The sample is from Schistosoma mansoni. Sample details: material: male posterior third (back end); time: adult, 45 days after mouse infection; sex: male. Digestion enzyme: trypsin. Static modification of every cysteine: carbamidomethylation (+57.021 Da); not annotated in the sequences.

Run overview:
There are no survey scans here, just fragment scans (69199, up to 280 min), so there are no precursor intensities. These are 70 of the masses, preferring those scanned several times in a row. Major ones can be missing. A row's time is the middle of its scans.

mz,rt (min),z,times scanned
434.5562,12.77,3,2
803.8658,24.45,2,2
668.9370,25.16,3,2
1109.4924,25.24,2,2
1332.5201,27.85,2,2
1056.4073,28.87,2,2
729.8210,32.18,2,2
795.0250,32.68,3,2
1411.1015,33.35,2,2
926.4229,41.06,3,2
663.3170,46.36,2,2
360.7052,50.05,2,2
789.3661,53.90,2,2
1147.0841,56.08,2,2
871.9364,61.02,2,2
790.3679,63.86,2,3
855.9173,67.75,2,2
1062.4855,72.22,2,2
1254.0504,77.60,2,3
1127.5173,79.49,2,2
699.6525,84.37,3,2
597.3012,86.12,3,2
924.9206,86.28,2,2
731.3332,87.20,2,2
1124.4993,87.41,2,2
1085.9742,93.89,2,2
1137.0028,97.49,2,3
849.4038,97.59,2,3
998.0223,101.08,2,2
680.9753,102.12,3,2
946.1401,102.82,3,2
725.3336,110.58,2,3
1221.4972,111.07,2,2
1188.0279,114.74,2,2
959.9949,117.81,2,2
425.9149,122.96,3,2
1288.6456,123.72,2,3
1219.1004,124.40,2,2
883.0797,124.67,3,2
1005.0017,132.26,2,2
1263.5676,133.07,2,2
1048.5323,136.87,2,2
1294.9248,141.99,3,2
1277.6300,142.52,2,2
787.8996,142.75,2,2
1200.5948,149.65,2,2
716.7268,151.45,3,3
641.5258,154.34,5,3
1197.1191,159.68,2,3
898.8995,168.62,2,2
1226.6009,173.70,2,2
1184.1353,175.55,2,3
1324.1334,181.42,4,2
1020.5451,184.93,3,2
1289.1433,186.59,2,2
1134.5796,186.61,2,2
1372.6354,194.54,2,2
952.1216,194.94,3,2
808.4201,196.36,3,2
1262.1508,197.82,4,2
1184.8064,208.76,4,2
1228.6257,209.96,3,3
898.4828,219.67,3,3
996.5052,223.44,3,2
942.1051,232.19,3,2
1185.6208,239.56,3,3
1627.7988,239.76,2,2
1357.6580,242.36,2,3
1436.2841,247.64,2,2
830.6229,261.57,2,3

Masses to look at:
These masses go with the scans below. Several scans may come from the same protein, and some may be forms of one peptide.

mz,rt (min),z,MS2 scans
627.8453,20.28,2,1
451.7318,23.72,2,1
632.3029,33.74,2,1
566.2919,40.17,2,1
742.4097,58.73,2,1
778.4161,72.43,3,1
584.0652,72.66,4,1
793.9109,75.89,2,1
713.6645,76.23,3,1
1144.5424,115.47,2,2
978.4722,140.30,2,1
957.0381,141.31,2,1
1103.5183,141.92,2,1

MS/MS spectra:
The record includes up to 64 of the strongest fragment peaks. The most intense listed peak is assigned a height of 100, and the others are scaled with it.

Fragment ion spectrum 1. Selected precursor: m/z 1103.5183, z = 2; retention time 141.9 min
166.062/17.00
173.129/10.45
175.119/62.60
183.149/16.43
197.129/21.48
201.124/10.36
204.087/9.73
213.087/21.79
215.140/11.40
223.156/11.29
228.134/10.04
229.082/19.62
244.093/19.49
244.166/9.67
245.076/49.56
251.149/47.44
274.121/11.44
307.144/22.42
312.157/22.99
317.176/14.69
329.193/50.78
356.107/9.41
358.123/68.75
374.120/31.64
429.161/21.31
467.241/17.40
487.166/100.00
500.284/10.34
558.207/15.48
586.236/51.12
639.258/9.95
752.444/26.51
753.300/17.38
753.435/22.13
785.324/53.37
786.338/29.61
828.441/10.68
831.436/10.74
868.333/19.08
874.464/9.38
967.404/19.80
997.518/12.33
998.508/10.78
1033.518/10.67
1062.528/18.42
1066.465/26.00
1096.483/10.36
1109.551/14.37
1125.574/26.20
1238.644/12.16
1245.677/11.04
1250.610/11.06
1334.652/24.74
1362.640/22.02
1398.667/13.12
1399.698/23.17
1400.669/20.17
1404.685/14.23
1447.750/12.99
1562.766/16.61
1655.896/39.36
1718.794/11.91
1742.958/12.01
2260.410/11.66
Ranking:
- LSAGDAEYCLQNMPVLN(+0.98)GPR | 0.55
- LSAGDAEYCLQN(+0.98)MPVLNGPR | 0.05
Source protein: Putative alpha-actinin (G4VBW4), if the peptide is right
Fragment matches for the first candidate: 173.129: a2+, 175.119: y1+, 201.124: b2+, 244.166: a3+, 329.193: y3+, 753.435: y7+, 998.508: y9+, 1109.551: y10-NH3+, 1399.698: y12+

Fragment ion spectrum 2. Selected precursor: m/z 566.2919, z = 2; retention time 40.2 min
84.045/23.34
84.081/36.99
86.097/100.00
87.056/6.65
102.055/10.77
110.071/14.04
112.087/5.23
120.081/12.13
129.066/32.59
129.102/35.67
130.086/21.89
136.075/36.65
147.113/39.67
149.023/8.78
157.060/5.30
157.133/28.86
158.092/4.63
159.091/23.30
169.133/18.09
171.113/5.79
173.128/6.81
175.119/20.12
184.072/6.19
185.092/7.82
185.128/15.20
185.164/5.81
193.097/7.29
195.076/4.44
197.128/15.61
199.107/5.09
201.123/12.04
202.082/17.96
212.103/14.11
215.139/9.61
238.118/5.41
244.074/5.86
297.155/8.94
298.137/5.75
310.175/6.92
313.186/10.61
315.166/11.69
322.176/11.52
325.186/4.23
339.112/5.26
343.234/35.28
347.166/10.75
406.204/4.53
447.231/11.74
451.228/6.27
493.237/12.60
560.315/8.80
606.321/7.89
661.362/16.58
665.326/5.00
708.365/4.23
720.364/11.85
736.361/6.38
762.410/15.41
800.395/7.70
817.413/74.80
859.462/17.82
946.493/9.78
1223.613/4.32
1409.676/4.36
Ranking:
- NSLPNLSSGSR | 0.99
Source protein: Putative alpha-actinin (G4VBW4)
Fragment matches: 86.097: Imm-L/I, 87.056: a1+, 112.087: Imm-R-NH3, 158.092: y1-NH3+, 175.119: y1+, 184.072: b2-H2O+, 202.082: b2+, 238.118: y5-H2O++, 297.155: b3-H2O+, 298.137: b3-NH3+, 315.166: b3+, 325.186: int. LPN, 406.204: y4+, 493.237: y5+, 606.321: y6+, 708.365: b7-H2O+, 720.364: y7+, 800.395: y8-NH3+, 817.413: y8+
Looks chimeric with: AISPTTINTGR (2+), giving 185.128: b2+, 447.231: y4+, 560.315: y5+, 661.362: y6+, 762.410: y7+, 859.462: y8+, 946.493: y9+

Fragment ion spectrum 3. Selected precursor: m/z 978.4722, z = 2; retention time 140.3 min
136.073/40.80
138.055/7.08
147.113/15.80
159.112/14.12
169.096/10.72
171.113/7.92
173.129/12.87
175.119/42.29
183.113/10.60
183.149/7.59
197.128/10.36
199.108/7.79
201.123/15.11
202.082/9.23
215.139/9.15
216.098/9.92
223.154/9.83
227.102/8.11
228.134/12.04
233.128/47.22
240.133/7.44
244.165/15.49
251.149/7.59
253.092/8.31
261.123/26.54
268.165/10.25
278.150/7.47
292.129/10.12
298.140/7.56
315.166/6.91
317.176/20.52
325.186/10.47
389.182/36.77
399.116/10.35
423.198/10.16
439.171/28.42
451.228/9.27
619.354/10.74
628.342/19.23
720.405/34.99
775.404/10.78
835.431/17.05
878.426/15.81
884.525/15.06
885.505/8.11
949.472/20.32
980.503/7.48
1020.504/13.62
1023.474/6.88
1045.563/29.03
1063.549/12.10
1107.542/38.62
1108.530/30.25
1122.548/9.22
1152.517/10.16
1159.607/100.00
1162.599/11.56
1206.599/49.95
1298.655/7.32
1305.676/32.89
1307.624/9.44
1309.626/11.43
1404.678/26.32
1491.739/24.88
Ranking: no reliable match

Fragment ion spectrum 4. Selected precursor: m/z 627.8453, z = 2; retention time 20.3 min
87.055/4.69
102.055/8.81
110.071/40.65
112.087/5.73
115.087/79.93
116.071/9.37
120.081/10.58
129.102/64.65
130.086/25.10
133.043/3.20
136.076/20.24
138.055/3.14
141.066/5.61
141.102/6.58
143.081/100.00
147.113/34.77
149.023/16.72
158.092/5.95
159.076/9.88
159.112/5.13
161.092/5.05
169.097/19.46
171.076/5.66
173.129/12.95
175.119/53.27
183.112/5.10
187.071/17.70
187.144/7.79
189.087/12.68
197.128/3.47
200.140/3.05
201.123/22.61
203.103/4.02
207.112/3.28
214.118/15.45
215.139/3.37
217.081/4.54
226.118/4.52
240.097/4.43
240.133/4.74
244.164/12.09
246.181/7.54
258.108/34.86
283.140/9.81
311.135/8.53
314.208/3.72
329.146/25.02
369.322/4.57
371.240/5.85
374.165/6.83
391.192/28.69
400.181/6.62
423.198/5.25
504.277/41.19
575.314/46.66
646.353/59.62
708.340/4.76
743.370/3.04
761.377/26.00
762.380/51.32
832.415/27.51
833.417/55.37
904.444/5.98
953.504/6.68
Ranking:
- STLNSHQQLVK | 0.90
Source protein: Enhancer of mRNA-decapping protein 4 (A0A3Q0KRM3)
Fragment matches: 87.055: Imm-N, 110.071: Imm-H, 129.102: y1-H2O+, 130.086: y1-NH3+, 147.113: y1+, 161.092: a2+, 171.076: b2-H2O+, 189.087: b2+, 246.181: y2+, 575.314: y10-H2O++, 953.504: y8+

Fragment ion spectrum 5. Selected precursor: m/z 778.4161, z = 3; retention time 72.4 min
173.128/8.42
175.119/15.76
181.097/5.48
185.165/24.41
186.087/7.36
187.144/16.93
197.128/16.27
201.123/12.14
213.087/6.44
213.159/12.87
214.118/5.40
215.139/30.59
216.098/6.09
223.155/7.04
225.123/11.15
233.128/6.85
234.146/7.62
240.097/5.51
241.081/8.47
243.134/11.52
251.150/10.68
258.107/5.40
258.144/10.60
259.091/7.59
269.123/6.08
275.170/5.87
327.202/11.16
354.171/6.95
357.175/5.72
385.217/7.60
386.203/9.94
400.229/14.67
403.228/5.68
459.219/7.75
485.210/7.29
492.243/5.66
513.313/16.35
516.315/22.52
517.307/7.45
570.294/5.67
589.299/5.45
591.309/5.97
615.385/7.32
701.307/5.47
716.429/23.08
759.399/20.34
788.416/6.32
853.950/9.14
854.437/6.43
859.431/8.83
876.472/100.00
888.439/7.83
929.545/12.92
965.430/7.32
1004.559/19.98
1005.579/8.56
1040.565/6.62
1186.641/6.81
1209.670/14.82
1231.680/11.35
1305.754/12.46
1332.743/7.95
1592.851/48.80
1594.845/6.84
Ranking:
- LVNATQNPYTNIKPHELPQR | 0.99
Source protein: Putative alpha-actinin (G4VBW4)
Fragment matches: 175.119: y1+, 185.165: a2+, 213.159: b2+, 327.202: b3+, 386.203: int. VNAT, 400.229: y3+, 492.243: int. YTNI, 513.313: y4+, 589.299: int. PYTNI, 788.416: y13-NH3++, 853.950: y14++, 876.472: y7+, 1004.559: y8+, 1231.680: y10+, 1332.743: y11+, 1592.851: y13+
Looks chimeric with: ELEEQNVTVLQQK (2+), giving 243.134: b2+, 275.170: y2+, 403.228: y3+, 516.315: y4+, 615.385: y5+, 716.429: y6+, 929.545: y8+, 1186.641: y10+

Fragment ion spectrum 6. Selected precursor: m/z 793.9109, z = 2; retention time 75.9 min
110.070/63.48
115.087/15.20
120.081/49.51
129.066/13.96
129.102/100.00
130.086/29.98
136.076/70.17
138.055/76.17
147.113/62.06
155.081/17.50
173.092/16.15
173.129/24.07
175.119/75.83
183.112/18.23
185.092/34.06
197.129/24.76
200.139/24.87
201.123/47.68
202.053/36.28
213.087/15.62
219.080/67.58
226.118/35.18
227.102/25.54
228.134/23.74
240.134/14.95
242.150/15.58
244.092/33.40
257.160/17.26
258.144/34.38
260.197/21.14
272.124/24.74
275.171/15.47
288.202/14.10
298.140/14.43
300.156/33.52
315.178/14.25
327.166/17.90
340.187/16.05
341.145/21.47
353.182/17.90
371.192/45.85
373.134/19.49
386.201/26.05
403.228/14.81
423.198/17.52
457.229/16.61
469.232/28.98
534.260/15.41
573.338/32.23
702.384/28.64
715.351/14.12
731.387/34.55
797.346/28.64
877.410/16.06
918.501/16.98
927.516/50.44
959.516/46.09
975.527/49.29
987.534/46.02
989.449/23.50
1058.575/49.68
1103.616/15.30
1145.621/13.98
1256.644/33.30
Ranking:
- DPQTSVSAVEGLQQK | 0.90
Source protein: Putative alpha-actinin (G4VBW4)
Fragment matches: 129.102: y1-H2O+, 130.086: y1-NH3+, 147.113: y1+, 185.092: a2+, 213.087: b2+, 257.160: y2-H2O+, 258.144: y2-NH3+, 275.171: y2+, 300.156: int. AVE, 327.166: int. PQT, 341.145: b3+, 386.201: y3-NH3+, 403.228: y3+, 573.338: y5+, 702.384: y6+, 959.516: y9+, 1058.575: y10+, 1145.621: y11+

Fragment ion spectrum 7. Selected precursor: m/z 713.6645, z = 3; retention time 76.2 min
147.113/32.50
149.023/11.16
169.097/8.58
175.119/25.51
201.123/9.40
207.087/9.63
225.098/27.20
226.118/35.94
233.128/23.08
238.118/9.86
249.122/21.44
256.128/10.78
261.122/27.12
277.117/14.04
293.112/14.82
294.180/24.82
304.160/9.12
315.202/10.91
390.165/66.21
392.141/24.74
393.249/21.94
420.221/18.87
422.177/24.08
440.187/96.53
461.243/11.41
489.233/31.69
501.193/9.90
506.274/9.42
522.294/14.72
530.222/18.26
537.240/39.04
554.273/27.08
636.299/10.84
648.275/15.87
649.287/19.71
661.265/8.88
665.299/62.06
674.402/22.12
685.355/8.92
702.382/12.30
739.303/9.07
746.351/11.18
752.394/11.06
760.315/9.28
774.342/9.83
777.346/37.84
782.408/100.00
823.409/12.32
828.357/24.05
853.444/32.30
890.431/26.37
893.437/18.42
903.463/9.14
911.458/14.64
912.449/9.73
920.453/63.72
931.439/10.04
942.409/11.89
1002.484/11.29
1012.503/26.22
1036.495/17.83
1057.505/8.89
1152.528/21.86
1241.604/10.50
Ranking:
- HSTNPQYNNATEPYEVFK | 0.99
Source protein: Cytochrome c oxidase subunit 5A, mitochondrial (A0A3Q0KPQ7)
Fragment matches: 147.113: y1+, 207.087: b2-H2O+, 225.098: b2+, 226.118: int. PQ, 233.128: int. PY-CO, 261.122: int. PY, 293.112: int. YE, 294.180: y2+, 390.165: int. EPY, 393.249: y3+, 422.177: b4-H2O+, 440.187: b4+, 489.233: int. PYEV, 522.294: y4+, 537.240: b5+, 636.299: int. PYEVF, 648.275: b6-NH3+, 665.299: b6+, 685.355: y5+, 782.408: y6+, 828.357: b7+, 893.437: y7-H2O+, 911.458: y7+, 942.409: b8+, 1012.503: y8+

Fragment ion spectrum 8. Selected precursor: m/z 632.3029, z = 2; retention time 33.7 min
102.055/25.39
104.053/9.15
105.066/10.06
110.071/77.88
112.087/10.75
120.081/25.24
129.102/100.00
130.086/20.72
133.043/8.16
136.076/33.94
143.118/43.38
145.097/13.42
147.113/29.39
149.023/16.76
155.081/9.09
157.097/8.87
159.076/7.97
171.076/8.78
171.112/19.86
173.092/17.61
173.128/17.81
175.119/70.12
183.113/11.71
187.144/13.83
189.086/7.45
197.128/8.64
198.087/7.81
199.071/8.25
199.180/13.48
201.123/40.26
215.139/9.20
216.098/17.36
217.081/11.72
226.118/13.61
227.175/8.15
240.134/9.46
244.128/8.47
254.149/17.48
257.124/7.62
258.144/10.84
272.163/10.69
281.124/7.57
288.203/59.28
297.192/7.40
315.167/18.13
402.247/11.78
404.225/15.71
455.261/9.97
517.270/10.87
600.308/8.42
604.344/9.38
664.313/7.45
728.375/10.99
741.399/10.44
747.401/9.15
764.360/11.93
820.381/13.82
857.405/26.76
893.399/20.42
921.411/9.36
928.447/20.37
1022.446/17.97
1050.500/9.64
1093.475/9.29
Ranking:
- GLTAEQM(+15.99)NDLR | 0.99
Source protein: Putative alpha-actinin (G4VBW4)
Fragment matches: 102.055: Imm-E, 104.053: Imm-M, 112.087: Imm-R-NH3, 143.118: a2+, 171.112: b2+, 175.119: y1+, 254.149: b3-H2O+, 272.163: b3+, 288.203: y2+, 517.270: y4+, 600.308: b6+, 664.313: y5+, 857.405: y7-CH4SO+, 921.411: y7+, 928.447: y8-CH4SO+, 1093.475: y9+

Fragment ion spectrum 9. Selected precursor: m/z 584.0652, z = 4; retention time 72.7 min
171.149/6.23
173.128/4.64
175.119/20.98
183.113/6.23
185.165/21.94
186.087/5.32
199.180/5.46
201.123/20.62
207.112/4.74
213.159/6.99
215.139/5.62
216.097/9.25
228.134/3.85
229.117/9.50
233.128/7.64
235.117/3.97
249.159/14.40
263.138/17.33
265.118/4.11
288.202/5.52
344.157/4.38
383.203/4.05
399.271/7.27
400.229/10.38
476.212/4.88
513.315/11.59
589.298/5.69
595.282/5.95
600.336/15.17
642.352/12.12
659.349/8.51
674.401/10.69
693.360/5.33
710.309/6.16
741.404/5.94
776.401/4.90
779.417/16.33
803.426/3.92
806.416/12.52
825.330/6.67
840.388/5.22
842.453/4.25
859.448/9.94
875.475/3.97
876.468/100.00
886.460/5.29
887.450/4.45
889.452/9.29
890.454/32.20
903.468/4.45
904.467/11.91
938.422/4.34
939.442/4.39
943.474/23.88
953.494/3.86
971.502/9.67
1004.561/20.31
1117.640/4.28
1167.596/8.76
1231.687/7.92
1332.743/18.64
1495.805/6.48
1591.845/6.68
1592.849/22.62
The same neutral mass as scan 5, in a different charge state and at about the same time. Recurring here: scan 5's y1+, y3+, y4+, y7+, y8+, y10+, y11+ and y13+.
Ranking:
- LVNATQNPYTNIKPHELPQR | 0.99
Source protein: Putative alpha-actinin (G4VBW4)
Fragment matches: 175.119: y1+, 185.165: a2+, 186.087: int. NA, 213.159: b2+, 216.097: int. TN, 228.134: int. NI, 235.117: int. PH, 265.118: int. YT, 344.157: int. TQN, 383.203: y3-NH3+, 400.229: y3+, 476.212: int. NPYT, 513.315: y4+, 589.298: int. PYTNI, 642.352: y5+, 779.417: y6+, 859.448: y7-NH3+, 876.468: y7+, 1004.561: y8+, 1117.640: y9+, 1231.687: y10+, 1332.743: y11+, 1495.805: y12+, 1592.849: y13+

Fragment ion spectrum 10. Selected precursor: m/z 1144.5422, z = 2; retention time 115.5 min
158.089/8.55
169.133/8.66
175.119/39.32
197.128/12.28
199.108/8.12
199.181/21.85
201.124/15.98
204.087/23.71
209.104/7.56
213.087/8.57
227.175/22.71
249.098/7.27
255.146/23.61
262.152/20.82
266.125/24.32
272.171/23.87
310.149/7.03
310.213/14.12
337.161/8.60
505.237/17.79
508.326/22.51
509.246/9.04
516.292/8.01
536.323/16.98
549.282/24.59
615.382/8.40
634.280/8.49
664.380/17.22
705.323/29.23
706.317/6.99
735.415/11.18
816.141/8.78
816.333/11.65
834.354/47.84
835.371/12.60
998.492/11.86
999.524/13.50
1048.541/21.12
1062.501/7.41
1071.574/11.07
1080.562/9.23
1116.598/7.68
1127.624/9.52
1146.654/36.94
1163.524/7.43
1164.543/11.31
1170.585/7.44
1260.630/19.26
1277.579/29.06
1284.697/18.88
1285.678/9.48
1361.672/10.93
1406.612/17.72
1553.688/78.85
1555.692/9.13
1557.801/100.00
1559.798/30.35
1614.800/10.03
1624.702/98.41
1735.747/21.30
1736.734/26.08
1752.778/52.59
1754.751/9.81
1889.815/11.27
Ranking:
- LITAHQAFENTLDEAENESR | 0.99
Source protein: Putative alpha-actinin (G4VBW4)
Fragment matches: 158.089: y1-NH3+, 175.119: y1+, 199.181: a2+, 209.104: int. AH, 227.175: b2+, 262.152: y2+, 266.125: int. HQ, 310.213: b3-H2O+, 337.161: int. AHQ, 505.237: y4+, 508.326: a5+, 536.323: b5+, 634.280: y5+, 664.380: b6+, 705.323: y6+, 735.415: b7+, 816.333: y7-H2O+, 834.354: y7+, 1163.524: y10+, 1277.579: y11+, 1406.612: y12+, 1553.688: y13+, 1624.702: y14+, 1735.747: y15-NH3+, 1752.778: y15+, 1889.815: y16+

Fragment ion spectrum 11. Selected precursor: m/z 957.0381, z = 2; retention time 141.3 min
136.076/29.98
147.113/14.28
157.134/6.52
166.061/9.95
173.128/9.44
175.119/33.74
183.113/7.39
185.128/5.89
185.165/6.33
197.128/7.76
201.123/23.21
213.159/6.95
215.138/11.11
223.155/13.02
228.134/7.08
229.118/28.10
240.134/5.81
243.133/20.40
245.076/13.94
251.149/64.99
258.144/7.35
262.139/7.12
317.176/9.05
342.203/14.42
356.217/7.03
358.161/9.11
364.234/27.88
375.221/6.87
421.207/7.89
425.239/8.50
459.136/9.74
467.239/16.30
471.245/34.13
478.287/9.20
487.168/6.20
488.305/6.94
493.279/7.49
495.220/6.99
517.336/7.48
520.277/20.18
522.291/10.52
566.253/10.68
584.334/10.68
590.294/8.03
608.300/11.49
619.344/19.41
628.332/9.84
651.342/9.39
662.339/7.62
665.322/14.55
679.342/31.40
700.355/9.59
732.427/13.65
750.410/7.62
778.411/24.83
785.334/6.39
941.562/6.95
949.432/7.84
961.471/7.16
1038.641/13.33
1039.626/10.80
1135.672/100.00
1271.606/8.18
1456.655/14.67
Ranking:
- LHLEDAVPPPEVVISGLK | 0.99
Source protein: Cytochrome c oxidase subunit 5A, mitochondrial (A0A3Q0KPQ7)
Fragment matches: 147.113: y1+, 223.155: a2+, 240.134: int. ISG-H2O, 251.149: b2+, 258.144: int. ISG, 358.161: int. LED, 364.234: b3+, 421.207: int. PPPE, 425.239: int. PEVV, 493.279: b4+, 495.220: int. HLED, 517.336: y5+, 520.277: int. PPPEV, 522.291: int. PPEVV, 590.294: b5-H2O+, 608.300: b5+, 619.344: int. PPPEVV, 651.342: a6+, 679.342: b6+, 750.410: a7+, 778.411: b7+, 941.562: y9+, 1135.672: y11+

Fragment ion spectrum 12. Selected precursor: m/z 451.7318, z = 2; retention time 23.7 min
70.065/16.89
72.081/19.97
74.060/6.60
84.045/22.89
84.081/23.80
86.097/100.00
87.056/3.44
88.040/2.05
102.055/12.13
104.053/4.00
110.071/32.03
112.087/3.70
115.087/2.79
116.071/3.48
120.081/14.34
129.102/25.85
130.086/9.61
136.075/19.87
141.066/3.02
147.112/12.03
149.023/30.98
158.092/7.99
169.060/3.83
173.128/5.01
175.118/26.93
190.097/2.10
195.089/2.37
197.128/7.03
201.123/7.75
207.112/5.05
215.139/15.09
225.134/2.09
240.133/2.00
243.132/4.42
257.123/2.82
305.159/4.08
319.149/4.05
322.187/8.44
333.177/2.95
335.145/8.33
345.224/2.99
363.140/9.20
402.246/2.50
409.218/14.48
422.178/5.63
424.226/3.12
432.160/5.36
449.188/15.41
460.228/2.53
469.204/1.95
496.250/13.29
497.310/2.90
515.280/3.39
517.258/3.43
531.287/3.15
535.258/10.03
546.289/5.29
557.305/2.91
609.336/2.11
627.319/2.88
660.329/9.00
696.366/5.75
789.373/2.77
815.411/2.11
Ranking:
- LEEELNR | 0.98
Source protein: Putative alpha-actinin (G4VBW4)
Fragment matches: 84.045: Imm-E-H2O, 86.097: Imm-L/I, 87.056: Imm-N, 102.055: Imm-E, 112.087: Imm-R-NH3, 158.092: y1-NH3+, 175.118: y1+, 215.139: a2+, 243.132: b2+, 402.246: y3+, 531.287: y4+, 660.329: y5+, 789.373: y6+

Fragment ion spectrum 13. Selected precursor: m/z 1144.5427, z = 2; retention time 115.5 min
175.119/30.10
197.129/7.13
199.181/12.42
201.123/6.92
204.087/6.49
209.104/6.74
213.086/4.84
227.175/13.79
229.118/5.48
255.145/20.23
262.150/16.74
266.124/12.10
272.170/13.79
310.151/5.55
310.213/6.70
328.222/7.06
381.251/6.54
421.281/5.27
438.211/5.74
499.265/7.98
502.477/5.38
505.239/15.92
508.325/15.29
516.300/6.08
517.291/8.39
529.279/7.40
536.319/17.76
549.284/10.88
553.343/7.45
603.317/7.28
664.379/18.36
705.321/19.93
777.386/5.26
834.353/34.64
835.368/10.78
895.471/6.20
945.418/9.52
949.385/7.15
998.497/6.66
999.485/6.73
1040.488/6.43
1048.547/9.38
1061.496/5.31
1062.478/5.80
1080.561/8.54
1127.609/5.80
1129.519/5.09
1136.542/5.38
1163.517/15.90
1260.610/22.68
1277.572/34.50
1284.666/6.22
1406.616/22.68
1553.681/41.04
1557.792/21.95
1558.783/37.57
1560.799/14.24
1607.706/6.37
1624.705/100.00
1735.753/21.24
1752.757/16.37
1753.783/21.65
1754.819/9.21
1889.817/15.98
Same precursor as scan 10 and at about the same time. Recurring here: scan 10's y7+, y10+, y11+, y12+, y13+, y14+, y15+ and y16+.
Ranking:
- LITAHQAFENTLDEAENESR | 0.99
Source protein: Putative alpha-actinin (G4VBW4)
Fragment matches: 175.119: y1+, 199.181: a2+, 201.123: int. LD-CO, 209.104: int. AH, 227.175: b2+, 229.118: int. LD, 262.150: y2+, 266.124: int. HQ, 310.151: int. TAH, 310.213: b3-H2O+, 328.222: b3+, 381.251: b4-H2O+, 438.211: int. TAHQ, 505.239: y4+, 508.325: a5+, 536.319: b5+, 664.379: b6+, 705.321: y6+, 834.353: y7+, 945.418: y16++, 949.385: y8+, 1062.478: y9+, 1163.517: y10+, 1277.572: y11+, 1406.616: y12+, 1553.681: y13+, 1607.706: y14-NH3+, 1624.705: y14+, 1735.753: y15-NH3+, 1752.757: y15+, 1889.817: y16+

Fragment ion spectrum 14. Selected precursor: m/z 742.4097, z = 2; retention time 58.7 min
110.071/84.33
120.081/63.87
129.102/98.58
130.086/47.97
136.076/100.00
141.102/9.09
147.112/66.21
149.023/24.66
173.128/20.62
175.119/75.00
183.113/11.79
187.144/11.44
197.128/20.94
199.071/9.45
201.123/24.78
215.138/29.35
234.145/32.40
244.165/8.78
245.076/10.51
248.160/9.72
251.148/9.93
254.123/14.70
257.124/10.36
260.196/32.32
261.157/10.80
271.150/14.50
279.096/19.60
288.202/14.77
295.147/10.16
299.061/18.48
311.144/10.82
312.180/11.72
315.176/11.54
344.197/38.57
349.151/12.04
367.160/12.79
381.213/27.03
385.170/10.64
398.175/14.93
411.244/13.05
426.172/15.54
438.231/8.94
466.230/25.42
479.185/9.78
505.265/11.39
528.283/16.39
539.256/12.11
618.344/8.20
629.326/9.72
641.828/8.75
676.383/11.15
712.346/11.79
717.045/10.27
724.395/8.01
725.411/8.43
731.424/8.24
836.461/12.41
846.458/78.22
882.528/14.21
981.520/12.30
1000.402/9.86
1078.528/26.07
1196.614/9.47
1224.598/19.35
Ranking:
- NRPHLIDYSQLK | 0.90
Source protein: Putative alpha-actinin (G4VBW4)
Fragment matches: 110.071: Imm-H, 129.102: y1-H2O+, 130.086: y1-NH3+, 136.076: Imm-Y, 147.112: y1+, 254.123: b2-NH3+, 260.196: y2+, 271.150: b2+, 505.265: b4+, 618.344: b5+, 676.383: y11-H2O++, 731.424: b6+, 846.458: b7+, 1078.528: b9-H2O+, 1196.614: y10-NH3+, 1224.598: b10+

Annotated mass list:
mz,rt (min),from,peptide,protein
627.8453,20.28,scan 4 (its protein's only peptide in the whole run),STLNSHQQLVK,Enhancer of mRNA-decapping protein 4 (A0A3Q0KRM3) (rests on one peptide)
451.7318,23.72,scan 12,LEEELNR,Putative alpha-actinin (G4VBW4)
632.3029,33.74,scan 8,GLTAEQM(+15.99)NDLR,Putative alpha-actinin (G4VBW4)
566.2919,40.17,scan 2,NSLPNLSSGSR,Putative alpha-actinin (G4VBW4)
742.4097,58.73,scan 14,NRPHLIDYSQLK,Putative alpha-actinin (G4VBW4)
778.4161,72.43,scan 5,LVNATQNPYTNIKPHELPQR,Putative alpha-actinin (G4VBW4)
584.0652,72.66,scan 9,LVNATQNPYTNIKPHELPQR,Putative alpha-actinin (G4VBW4)
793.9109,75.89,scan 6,DPQTSVSAVEGLQQK,Putative alpha-actinin (G4VBW4)
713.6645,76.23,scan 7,HSTNPQYNNATEPYEVFK,"Cytochrome c oxidase subunit 5A, mitochondrial (A0A3Q0KPQ7)"
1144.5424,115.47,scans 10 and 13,LITAHQAFENTLDEAENESR,Putative alpha-actinin (G4VBW4)
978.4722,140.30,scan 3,no label,-
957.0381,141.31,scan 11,LHLEDAVPPPEVVISGLK,"Cytochrome c oxidase subunit 5A, mitochondrial (A0A3Q0KPQ7)"
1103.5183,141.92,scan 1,LSAGDAEYCLQNMPVLN(+0.98)GPR (uncertain),"Putative alpha-actinin (G4VBW4), if the peptide is right"

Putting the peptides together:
- Scans 2, 5, 6, 8, 9, 10, 12, 13 and 14: 7 peptides of Putative alpha-actinin (G4VBW4). These scans cover residues 185-196, 300-314, 546-565, 583-602, 673-679, 741-751 and 787-797 of its 906 residues. Scan 1 may belong here too.
- Scans 7 and 11: 2 peptides of Cytochrome c oxidase subunit 5A, mitochondrial (A0A3Q0KPQ7). These scans cover residues 28-45 and 69-86 of its 151 residues.